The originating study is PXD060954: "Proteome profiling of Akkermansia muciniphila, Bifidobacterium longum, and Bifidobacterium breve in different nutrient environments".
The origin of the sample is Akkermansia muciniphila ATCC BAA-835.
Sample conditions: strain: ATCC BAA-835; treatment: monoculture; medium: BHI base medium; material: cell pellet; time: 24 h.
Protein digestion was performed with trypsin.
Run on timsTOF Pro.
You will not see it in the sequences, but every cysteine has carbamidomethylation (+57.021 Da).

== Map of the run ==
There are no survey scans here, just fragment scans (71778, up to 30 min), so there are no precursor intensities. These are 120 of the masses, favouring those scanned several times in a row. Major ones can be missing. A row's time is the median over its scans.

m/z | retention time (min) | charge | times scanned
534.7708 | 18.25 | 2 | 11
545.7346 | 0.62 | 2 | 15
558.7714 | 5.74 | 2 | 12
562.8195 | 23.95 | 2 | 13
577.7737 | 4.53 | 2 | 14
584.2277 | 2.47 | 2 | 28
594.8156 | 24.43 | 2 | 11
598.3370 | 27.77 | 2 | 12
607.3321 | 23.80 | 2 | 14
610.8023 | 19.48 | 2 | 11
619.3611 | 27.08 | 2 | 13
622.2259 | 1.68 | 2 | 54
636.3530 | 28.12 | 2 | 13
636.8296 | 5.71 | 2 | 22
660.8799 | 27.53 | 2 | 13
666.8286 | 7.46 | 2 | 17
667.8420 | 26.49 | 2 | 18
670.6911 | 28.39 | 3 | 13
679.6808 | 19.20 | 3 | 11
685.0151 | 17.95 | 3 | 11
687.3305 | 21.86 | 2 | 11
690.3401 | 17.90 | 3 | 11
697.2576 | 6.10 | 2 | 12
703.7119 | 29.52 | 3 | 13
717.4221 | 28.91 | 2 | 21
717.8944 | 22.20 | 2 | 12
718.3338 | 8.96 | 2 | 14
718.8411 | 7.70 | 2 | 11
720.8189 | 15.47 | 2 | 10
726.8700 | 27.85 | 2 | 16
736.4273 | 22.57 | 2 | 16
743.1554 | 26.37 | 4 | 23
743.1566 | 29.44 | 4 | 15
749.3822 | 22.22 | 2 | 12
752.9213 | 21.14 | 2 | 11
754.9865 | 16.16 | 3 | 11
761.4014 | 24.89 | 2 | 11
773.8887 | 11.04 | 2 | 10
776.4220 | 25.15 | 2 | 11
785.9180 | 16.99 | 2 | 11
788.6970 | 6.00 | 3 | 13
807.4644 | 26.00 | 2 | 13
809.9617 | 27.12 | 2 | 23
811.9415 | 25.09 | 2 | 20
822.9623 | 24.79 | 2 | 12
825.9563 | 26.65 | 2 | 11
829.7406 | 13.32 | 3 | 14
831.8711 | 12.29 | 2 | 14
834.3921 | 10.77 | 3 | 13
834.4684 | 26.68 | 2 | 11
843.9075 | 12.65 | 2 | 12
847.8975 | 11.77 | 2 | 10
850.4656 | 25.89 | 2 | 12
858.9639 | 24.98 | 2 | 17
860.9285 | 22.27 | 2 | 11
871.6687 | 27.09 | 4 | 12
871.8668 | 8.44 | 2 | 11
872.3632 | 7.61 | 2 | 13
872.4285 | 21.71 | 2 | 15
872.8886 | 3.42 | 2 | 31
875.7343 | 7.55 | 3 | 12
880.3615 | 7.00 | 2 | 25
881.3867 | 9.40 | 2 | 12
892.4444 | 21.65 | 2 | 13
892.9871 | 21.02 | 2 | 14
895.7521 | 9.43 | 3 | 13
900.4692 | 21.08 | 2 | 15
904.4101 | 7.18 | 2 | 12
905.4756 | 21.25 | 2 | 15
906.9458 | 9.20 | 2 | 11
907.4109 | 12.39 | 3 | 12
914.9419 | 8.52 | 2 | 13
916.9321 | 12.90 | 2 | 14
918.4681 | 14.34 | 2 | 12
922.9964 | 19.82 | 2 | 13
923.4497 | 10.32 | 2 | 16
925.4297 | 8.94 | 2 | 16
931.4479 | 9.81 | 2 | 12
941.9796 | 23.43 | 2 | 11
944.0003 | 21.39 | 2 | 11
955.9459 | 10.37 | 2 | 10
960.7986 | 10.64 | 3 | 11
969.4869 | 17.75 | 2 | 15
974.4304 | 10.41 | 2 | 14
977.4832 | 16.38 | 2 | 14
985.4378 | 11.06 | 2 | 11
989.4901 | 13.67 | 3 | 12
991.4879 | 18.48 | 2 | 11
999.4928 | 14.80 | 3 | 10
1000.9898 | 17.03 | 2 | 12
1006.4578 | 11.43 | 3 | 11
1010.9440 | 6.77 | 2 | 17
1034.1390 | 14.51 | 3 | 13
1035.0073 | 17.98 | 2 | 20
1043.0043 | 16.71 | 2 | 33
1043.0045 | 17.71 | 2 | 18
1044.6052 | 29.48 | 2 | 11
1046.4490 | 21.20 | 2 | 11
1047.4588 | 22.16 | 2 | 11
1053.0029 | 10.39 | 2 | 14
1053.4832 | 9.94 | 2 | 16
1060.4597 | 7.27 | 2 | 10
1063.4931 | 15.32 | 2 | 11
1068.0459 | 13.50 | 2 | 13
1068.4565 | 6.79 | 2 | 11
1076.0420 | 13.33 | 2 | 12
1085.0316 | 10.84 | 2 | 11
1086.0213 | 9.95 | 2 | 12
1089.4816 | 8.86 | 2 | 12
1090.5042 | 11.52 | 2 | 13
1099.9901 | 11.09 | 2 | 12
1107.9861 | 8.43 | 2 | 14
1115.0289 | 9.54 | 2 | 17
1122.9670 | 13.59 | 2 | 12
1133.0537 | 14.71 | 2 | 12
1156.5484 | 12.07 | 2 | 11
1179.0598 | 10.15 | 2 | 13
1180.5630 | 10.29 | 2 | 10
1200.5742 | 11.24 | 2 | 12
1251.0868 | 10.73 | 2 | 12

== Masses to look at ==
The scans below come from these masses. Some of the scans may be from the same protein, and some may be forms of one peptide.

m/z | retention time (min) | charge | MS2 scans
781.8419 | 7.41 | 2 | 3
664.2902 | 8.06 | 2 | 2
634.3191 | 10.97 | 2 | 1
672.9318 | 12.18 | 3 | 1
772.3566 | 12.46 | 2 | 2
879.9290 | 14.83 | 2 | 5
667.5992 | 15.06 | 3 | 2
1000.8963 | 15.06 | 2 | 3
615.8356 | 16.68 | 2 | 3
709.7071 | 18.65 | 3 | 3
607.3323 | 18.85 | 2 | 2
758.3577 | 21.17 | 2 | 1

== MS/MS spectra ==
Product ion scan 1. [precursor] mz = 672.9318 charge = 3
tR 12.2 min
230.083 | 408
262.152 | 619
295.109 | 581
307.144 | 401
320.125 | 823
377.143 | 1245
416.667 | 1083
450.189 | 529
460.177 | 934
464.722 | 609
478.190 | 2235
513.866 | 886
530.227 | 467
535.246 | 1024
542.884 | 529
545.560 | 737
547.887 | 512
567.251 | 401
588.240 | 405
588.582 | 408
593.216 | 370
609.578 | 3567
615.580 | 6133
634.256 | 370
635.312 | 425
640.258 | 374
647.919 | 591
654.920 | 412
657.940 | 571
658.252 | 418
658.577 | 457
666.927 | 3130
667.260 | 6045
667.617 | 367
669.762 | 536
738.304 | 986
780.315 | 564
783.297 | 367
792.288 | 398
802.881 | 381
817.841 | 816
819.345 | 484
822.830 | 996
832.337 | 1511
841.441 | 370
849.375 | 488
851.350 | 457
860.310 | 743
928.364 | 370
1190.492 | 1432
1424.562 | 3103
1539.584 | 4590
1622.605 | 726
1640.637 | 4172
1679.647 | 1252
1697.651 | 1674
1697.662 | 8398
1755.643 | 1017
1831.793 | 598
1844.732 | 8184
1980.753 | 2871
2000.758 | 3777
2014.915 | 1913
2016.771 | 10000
Identified fragments:
- 2016.771: prec
- 1697.662: y15
- 1844.732: y16
- 615.580: y16+++
- 667.260: prec-NH3+++
- 1539.584: y13
- 1640.637: b15
- 666.927: prec-H2O+++
- 1424.562: y12
- 478.190: b5
- 832.337: y7
- 1190.492: y10
- 1679.647: y15-H2O
- 377.143: b4
- 416.667: y7++
- 535.246: y5
- 1755.643: b16
- 460.177: b5-H2O
- 320.125: b3
- 1622.605: b15-H2O
- 262.152: y2
- 530.227: y9++
- 593.216: b6
Peptide candidates:
- GDFGTDSM(+15.99)MNICHASDSR	90%
- GDFGTDSMM(+15.99)NICHASDSR	10%
The site of the modification is ambiguous.
From: nucleoside-diphosphate kinase (Amuc_1580, B2ULL3)

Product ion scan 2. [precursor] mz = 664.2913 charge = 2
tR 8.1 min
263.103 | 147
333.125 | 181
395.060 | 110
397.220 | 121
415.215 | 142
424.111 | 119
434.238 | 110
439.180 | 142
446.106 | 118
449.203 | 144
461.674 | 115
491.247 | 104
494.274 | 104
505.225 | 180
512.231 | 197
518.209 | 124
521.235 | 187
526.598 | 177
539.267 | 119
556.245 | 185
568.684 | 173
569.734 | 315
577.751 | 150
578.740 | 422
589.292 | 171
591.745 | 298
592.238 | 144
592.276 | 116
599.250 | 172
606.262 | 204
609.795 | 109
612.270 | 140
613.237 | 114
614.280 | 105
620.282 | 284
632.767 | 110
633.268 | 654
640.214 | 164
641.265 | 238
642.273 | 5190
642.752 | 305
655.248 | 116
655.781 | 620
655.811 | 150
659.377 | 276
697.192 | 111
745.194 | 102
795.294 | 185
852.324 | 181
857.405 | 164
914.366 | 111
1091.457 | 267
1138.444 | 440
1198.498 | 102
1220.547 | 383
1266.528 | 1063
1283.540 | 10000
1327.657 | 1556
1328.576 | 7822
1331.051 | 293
Identified fragments: no assignments
Peptide candidates: none found

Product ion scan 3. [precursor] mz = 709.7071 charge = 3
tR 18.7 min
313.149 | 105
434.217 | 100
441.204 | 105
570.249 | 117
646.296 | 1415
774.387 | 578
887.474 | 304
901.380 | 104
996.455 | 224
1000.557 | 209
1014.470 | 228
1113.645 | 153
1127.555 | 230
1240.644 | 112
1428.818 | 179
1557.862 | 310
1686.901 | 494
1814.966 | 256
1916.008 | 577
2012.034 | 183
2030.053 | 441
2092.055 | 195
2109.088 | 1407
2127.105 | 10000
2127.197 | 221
Identified fragments:
- 2127.105: prec
- 646.296: y5
- 774.387: y6
- 1916.008: y16
- 1686.901: y14
- 2030.053: y17
- 1557.862: y13
- 887.474: y7
- 1814.966: y15
- 1127.555: b10
- 1014.470: b9
- 996.455: b9-H2O
- 1000.557: y8
- 2012.034: y17-H2O
- 1428.818: y12
- 1113.645: y9
- 570.249: b5
- 1240.644: b11
- 313.149: b3
- 441.204: b4
- 901.380: b8
- 434.217: y3
Peptide candidates:
- PNTQEETTLILLKPDCVR	99%
From: nucleoside-diphosphate kinase (Amuc_1580, B2ULL3)

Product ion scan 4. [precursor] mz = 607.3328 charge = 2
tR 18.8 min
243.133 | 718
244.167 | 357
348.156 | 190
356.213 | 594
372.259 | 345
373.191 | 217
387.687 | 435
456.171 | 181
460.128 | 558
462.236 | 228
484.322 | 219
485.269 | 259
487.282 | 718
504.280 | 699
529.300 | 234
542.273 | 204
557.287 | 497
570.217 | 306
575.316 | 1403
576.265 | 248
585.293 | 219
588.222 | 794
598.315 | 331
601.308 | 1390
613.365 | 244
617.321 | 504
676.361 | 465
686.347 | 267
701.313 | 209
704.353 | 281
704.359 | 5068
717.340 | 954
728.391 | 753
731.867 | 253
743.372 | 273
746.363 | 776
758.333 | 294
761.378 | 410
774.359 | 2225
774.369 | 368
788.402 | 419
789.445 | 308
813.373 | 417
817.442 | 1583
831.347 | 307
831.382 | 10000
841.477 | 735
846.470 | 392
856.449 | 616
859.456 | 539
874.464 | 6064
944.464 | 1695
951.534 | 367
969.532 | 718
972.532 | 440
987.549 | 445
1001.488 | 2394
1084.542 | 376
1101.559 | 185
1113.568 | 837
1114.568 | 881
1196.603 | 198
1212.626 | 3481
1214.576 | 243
Identified fragments:
- 601.308: b5
- 728.391: y6
- 841.477: y7
- 969.532: y8
- 951.534: y8-H2O
- 485.269: y8++
- 613.365: y5
- 484.322: y4
- 373.191: b3
Peptide candidates:
- MIQLDEPVLR	90%
From: nucleoside-diphosphate kinase (Amuc_1580, B2ULL3)
Further peaks fit a co-eluting peptide: KDIFAELGLGGDDDKPK, 3+, precursor 606.64. Ions: y2 244.167, y3 372.259, y4 487.282, b4 504.280, b5 575.316, b6 704.359, y6 717.340, y7 774.359, b7 817.442, y8 831.382, b8 874.464, y9 944.464, b9 987.549, y10 1001.488, y11 1114.568

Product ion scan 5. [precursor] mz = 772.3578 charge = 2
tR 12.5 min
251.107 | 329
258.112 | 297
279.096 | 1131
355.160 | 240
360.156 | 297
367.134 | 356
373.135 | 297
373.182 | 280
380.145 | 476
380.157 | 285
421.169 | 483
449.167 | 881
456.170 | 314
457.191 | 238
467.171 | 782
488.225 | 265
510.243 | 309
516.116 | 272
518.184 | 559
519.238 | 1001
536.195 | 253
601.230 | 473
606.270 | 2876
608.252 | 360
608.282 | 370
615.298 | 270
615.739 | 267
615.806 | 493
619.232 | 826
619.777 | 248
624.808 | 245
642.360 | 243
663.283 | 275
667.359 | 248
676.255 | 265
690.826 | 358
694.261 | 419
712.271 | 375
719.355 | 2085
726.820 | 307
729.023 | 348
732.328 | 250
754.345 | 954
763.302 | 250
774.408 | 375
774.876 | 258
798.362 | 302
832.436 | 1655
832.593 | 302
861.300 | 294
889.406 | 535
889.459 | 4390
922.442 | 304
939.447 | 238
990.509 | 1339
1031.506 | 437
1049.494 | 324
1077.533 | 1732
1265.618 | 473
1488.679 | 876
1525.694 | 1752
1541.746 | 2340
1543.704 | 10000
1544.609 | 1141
Identified fragments:
- 1543.704: prec
- 889.459: y8
- 606.270: y5
- 719.355: y6
- 1077.533: y10
- 832.436: y7
- 990.509: y9
- 279.096: b2
- 519.238: y4
- 449.167: b4-H2O
- 467.171: b4
- 1265.618: y12
- 694.261: b7-H2O
- 712.271: b7
- 690.826: y13++
- 373.135: int. EQD
- 536.195: b5-H2O
Peptide candidates:
- YDSTSTGILSEQDK	99%
From: Putative signal transduction protein with EFhand domain (Amuc_0274, B2UMR0)

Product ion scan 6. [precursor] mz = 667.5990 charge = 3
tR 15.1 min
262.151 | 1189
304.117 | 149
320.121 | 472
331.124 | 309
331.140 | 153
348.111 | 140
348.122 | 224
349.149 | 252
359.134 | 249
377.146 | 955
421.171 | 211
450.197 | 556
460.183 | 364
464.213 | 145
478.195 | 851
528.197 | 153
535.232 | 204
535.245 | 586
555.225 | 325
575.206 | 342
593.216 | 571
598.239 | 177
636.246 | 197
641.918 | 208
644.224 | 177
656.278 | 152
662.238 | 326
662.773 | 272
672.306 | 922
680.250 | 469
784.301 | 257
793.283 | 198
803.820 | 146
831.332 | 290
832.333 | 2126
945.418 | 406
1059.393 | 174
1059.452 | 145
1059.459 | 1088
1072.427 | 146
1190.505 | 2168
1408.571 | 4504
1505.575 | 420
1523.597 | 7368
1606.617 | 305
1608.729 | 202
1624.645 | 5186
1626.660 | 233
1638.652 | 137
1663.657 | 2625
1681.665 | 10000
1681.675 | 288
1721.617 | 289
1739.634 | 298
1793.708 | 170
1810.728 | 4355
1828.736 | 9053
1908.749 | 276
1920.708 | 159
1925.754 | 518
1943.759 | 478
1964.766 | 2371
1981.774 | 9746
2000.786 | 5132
Compared with scan 1, the neutral mass is about 16.00 Da lighter. The peaks in common include scan 1's b3, b4, b5, b6, y2, y5, y7 and y10. Shifted by that mass: scan 1's b16 to 1739.634, y12 to 1408.571, y13 to 1523.597, y15 to 1681.675, y16 to 1828.736.
Identified fragments:
- 1828.736: y16
- 1523.597: y13
- 2000.786: prec
- 1408.571: y12
- 1810.728: y16-H2O
- 1663.657: y15-H2O
- 1190.505: y10
- 832.333: y7
- 262.151: y2
- 1059.459: y9
- 377.146: b4
- 672.306: y6
- 478.195: b5
- 535.245: y5
- 593.216: b6
- 450.197: a5
- 1925.754: y17-H2O
- 1943.759: y17
- 320.121: b3
- 680.250: b7
- 1505.575: y13-H2O
- 945.418: y8
- 460.183: b5-H2O
- 575.206: b6-H2O
- 662.238: b7-H2O
- 1606.617: b15-H2O
- 1739.634: b16
- 1721.617: b16-H2O
- 1681.675: y15
- 349.149: a4
- 359.134: b4-H2O
- 421.171: int. DFGT
- 793.283: b8-H2O
- 803.820: b15-H2O++
- 464.213: y4
Peptide candidates:
- GDFGTDSMMNICHASDSR	99%
From: nucleoside-diphosphate kinase (Amuc_1580, B2ULL3)

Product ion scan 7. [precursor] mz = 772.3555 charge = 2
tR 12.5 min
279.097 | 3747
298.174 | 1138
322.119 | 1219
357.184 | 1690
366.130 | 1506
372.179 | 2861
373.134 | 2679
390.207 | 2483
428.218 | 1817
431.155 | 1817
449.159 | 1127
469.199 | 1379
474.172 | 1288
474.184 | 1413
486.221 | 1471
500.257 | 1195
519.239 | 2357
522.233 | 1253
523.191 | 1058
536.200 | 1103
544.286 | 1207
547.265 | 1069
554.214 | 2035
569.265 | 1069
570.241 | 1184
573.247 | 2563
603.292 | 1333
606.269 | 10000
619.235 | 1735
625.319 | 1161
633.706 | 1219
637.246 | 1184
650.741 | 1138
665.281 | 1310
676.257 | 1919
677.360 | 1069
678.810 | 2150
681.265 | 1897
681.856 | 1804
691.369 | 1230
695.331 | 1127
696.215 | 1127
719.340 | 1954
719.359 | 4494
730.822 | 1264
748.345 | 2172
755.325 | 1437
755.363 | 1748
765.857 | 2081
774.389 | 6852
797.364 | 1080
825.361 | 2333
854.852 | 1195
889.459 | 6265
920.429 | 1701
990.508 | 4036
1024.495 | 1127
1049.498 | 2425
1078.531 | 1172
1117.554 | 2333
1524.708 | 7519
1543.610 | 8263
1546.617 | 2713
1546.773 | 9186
The same precursor as scan 5 and at about the same time. The peaks in common include scan 5's b2, y4, y5, y6, y8 and y9.
Identified fragments:
- 606.269: y5
- 889.459: y8
- 719.359: y6
- 990.508: y9
- 279.097: b2
- 373.134: int. EQD
- 519.239: y4
- 825.361: b8
- 554.214: b5
- 920.429: b9-H2O
- 366.130: b3
- 637.246: b6-H2O
- 449.159: b4-H2O
- 536.200: b5-H2O
- 797.364: a8
Peptide candidates:
- YDSTSTGILSEQDK	99%
From: Putative signal transduction protein with EFhand domain (Amuc_0274, B2UMR0)

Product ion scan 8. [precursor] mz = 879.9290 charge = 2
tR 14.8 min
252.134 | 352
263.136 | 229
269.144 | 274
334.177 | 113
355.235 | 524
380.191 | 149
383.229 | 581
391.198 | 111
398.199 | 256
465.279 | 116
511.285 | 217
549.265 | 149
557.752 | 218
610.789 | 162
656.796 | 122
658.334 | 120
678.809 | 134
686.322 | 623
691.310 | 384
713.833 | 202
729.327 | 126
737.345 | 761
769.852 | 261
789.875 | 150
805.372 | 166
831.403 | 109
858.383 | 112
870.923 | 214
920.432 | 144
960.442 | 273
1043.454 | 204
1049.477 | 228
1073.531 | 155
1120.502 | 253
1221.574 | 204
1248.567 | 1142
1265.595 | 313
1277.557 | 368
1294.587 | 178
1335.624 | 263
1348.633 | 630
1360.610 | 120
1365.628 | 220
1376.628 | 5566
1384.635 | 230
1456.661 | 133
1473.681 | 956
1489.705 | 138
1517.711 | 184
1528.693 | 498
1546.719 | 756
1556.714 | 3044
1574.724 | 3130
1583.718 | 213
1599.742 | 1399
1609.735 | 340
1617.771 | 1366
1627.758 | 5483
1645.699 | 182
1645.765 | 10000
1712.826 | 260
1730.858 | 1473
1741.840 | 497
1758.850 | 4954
Identified fragments: no assignments
Peptide candidates: no reliable match

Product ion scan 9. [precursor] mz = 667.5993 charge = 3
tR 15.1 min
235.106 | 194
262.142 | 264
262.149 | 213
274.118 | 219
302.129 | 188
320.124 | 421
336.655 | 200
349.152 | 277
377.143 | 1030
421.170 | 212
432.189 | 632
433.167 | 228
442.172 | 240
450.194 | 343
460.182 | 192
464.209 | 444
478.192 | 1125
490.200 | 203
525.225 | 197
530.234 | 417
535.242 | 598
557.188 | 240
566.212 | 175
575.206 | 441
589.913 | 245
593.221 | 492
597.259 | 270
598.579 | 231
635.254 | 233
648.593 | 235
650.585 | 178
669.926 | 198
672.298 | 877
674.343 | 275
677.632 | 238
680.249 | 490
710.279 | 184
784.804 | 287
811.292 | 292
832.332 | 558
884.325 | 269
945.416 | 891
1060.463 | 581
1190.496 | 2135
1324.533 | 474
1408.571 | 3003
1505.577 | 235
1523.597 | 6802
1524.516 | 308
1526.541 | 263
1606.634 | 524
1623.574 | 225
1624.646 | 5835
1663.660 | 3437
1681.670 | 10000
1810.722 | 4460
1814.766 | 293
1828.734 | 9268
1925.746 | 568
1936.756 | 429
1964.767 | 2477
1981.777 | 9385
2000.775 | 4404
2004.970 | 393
The same precursor as scan 6 and at about the same time. The peaks in common include scan 6's y6, y7, y8, y10, y12, y13, y15 and y16.
Identified fragments:
- 1681.670: y15
- 1828.734: y16
- 1523.597: y13
- 1810.722: y16-H2O
- 2000.775: prec
- 1663.660: y15-H2O
- 1408.571: y12
- 1190.496: y10
- 478.192: b5
- 377.143: b4
- 945.416: y8
- 672.298: y6
- 535.242: y5
- 1925.746: y17-H2O
- 832.332: y7
- 593.221: b6
- 680.249: b7
- 464.209: y4
- 575.206: b6-H2O
- 320.124: b3
- 530.234: y9++
- 450.194: a5
- 811.292: b8
- 349.152: a4
- 648.593: y17+++
- 1505.577: y13-H2O
- 262.149: y2
- 421.170: int. DFGT
- 336.655: y6++
- 525.225: int. NICH
- 460.182: b5-H2O
Peptide candidates:
- GDFGTDSMMNICHASDSR	99%
From: nucleoside-diphosphate kinase (Amuc_1580, B2ULL3)

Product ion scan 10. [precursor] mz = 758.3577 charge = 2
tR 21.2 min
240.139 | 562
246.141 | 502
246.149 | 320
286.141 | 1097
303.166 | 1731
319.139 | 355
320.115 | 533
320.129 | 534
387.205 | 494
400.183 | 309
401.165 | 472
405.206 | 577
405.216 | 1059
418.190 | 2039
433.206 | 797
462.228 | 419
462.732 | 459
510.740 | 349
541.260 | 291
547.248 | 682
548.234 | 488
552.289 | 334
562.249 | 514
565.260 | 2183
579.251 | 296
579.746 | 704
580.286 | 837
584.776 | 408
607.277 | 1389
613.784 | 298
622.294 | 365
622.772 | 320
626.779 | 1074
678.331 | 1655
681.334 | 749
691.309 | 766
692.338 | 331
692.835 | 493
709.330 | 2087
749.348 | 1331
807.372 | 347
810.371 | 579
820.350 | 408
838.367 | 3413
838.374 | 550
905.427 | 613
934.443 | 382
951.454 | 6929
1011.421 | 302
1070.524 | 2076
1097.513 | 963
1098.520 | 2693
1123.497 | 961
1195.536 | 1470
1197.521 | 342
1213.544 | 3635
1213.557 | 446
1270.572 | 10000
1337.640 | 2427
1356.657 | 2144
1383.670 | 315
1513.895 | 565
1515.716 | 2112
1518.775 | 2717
Identified fragments:
- 1270.572: b10
- 951.454: b7
- 1098.520: b8
- 565.260: y5
- 1515.716: prec
- 709.330: b5
- 1070.524: a8
- 418.190: y4
- 303.166: y3
- 1195.536: b9-H2O
- 607.277: b9++
- 749.348: prec-H2O++
- 286.141: y3-NH3
- 626.779: b10-H2O++
- 580.286: b4
- 433.206: int. LFDG
- 691.309: b5-H2O
- 681.334: a5
- 547.248: y5-H2O
- 810.371: a6
- 838.374: b6
- 246.141: y2
- 692.835: b11++ isotope
- 548.234: y5-NH3
- 401.165: y4-NH3
- 1213.557: b9
- 820.350: b6-H2O
- 934.443: b7-NH3
- 552.289: a4
- 692.338: b11++
- 1383.670: b11
- 400.183: y4-H2O
- 541.260: b8-NH3++
Peptide candidates:
- FFREEELFDGLN	99%
From: nucleoside-diphosphate kinase (Amuc_1580, B2ULL3)

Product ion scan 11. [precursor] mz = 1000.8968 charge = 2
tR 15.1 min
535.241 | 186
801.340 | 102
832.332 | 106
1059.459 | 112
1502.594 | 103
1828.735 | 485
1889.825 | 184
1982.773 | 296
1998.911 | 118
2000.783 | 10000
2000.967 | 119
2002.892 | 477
Same neutral mass as scan 9, at another charge and at about the same time. Recurring here: scan 9's y5, y7 and y16.
Identified fragments:
- 2000.783: prec
- 1828.735: y16
- 535.241: y5
- 1059.459: y9
- 832.332: y7
Peptide candidates:
- GDFGTDSMMNICHASDSR	60%
From: nucleoside-diphosphate kinase (Amuc_1580, B2ULL3), if the peptide is right

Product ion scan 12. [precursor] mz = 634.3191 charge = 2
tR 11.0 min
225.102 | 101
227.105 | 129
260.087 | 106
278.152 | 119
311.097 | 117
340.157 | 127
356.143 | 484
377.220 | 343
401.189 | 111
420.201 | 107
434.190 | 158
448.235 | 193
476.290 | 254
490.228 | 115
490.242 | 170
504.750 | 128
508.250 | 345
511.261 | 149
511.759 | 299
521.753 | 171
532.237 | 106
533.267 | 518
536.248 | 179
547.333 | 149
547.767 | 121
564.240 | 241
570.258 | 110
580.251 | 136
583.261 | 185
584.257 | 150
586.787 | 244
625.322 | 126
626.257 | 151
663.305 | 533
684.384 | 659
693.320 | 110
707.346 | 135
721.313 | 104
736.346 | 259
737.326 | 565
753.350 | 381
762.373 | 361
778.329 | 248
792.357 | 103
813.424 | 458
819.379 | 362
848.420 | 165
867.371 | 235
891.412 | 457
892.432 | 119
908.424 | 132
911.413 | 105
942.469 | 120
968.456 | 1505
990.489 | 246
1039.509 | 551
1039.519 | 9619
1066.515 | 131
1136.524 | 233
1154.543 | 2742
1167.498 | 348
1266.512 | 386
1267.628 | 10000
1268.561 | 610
Identified fragments:
- 1267.628: prec
- 1039.519: y9
- 1154.543: y10
- 684.384: y6
- 663.305: int. PEEHAV
- 356.143: int. PEE
- 813.424: y7
- 891.412: b8
- 377.220: y3
- 511.759: y9-NH3++
- 476.290: y4
- 990.489: b9
- 564.240: int. PEEHA
- 1136.524: y10-H2O
- 584.257: b5
- 511.261: y9-H2O++
- 547.333: y5
- 625.322: prec-H2O++
- 942.469: y8
- 278.152: y2
- 693.320: a6
- 721.313: b6
- 792.357: b7
Peptide candidates:
- IDPEEHAVVMK	99%
From: Putative signal transduction protein with EFhand domain (Amuc_0274, B2UMR0)

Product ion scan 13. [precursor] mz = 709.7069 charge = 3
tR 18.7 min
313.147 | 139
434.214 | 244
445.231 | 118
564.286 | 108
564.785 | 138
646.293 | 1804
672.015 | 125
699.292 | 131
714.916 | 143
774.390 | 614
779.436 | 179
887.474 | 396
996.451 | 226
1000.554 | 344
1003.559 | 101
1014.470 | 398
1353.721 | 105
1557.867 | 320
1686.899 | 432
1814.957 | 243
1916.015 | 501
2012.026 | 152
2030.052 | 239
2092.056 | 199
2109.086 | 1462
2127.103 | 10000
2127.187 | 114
Same precursor as scan 3 and at about the same time. The peaks in common include that scan's y6, y7, y8, y13, y14, y15, y16 and y17.
Identified fragments:
- 2127.103: prec
- 646.293: y5
- 774.390: y6
- 1916.015: y16
- 1686.899: y14
- 1014.470: b9
- 887.474: y7
- 1000.554: y8
- 1557.867: y13
- 434.214: y3
- 1814.957: y15
- 2030.052: y17
- 996.451: b9-H2O
- 779.436: y13++
- 2012.026: y17-H2O
- 714.916: y12++
- 313.147: b3
- 699.292: b6
- 445.231: int. ETTL
- 1353.721: b12
Peptide candidates:
- PNTQEETTLILLKPDCVR	99%
From: nucleoside-diphosphate kinase (Amuc_1580, B2ULL3)

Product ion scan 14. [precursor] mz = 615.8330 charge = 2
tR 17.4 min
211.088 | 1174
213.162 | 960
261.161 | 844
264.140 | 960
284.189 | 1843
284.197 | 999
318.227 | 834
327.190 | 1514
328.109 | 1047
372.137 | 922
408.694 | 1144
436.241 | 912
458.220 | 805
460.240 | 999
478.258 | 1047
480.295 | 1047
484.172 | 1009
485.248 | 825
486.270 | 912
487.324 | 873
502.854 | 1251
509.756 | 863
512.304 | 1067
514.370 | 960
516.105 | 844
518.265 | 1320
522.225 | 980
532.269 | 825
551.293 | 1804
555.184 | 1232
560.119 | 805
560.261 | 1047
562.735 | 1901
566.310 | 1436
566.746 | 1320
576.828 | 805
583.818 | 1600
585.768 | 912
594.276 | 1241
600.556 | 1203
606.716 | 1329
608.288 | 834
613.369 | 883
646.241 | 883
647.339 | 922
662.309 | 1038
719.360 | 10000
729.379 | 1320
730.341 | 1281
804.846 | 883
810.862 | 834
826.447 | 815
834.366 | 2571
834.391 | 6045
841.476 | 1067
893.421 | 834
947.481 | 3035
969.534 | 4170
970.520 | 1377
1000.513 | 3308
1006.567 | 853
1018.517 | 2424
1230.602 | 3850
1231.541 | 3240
Identified fragments:
- 969.534: y8
- 841.476: y7
- 613.369: y5
- 485.248: b4-NH3
Peptide candidates:
- M(+15.99)IQLDEPVLR via the M+1 peak	55%
From: nucleoside-diphosphate kinase (Amuc_1580, B2ULL3), if the peptide is right

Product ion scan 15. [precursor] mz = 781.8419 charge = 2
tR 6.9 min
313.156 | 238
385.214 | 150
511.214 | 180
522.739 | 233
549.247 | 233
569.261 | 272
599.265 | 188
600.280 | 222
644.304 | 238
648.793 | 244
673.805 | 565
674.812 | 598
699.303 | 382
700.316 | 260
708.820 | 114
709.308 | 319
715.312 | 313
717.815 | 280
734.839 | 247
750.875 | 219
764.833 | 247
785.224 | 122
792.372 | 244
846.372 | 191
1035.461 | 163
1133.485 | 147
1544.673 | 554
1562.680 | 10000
Identified fragments:
- 1562.680: prec
- 673.805: y13++
- 699.303: b14-H2O++
- 648.793: b13-H2O++
- 792.372: y7
- 549.247: y5
- 599.265: b6
- 1035.461: y10
Peptide candidates:
- ESPVDAGDDKDKGTE	90%
From: Putative signal transduction protein with EFhand domain (Amuc_0274, B2UMR0)

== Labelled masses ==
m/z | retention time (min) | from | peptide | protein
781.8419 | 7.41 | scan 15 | ESPVDAGDDKDKGTE | Putative signal transduction protein with EFhand domain (B2UMR0)
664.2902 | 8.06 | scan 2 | unlabelled | -
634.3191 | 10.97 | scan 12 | IDPEEHAVVMK | Putative signal transduction protein with EFhand domain (B2UMR0)
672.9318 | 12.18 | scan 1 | GDFGTDSM(+15.99)MNICHASDSR (site uncertain) | nucleoside-diphosphate kinase (B2ULL3)
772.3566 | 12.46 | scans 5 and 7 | YDSTSTGILSEQDK | Putative signal transduction protein with EFhand domain (B2UMR0)
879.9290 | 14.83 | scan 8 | unlabelled | -
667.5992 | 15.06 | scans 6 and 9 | GDFGTDSMMNICHASDSR | nucleoside-diphosphate kinase (B2ULL3)
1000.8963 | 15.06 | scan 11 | GDFGTDSMMNICHASDSR (uncertain) | nucleoside-diphosphate kinase (B2ULL3), if the peptide is right
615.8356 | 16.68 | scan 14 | M(+15.99)IQLDEPVLR via the M+1 peak (uncertain) | nucleoside-diphosphate kinase (B2ULL3), if the peptide is right
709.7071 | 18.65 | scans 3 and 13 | PNTQEETTLILLKPDCVR | nucleoside-diphosphate kinase (B2ULL3)
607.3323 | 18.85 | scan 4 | MIQLDEPVLR | nucleoside-diphosphate kinase (B2ULL3)
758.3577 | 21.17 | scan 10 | FFREEELFDGLN | nucleoside-diphosphate kinase (B2ULL3)

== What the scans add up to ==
- Scans 1, 3, 4, 6, 9, 10 and 13: 4 peptides of nucleoside-diphosphate kinase (Amuc_1580, B2ULL3). These scans cover residues 2-19, 42-51, 113-130 and 140-151 of its 151 residues. Scans 11 and 14 may belong here too.
- Scans 5, 7, 12 and 15: 3 peptides of Putative signal transduction protein with EFhand domain (Amuc_0274, B2UMR0). These scans cover residues 56-69, 192-202 and 269-283 of its 283 residues.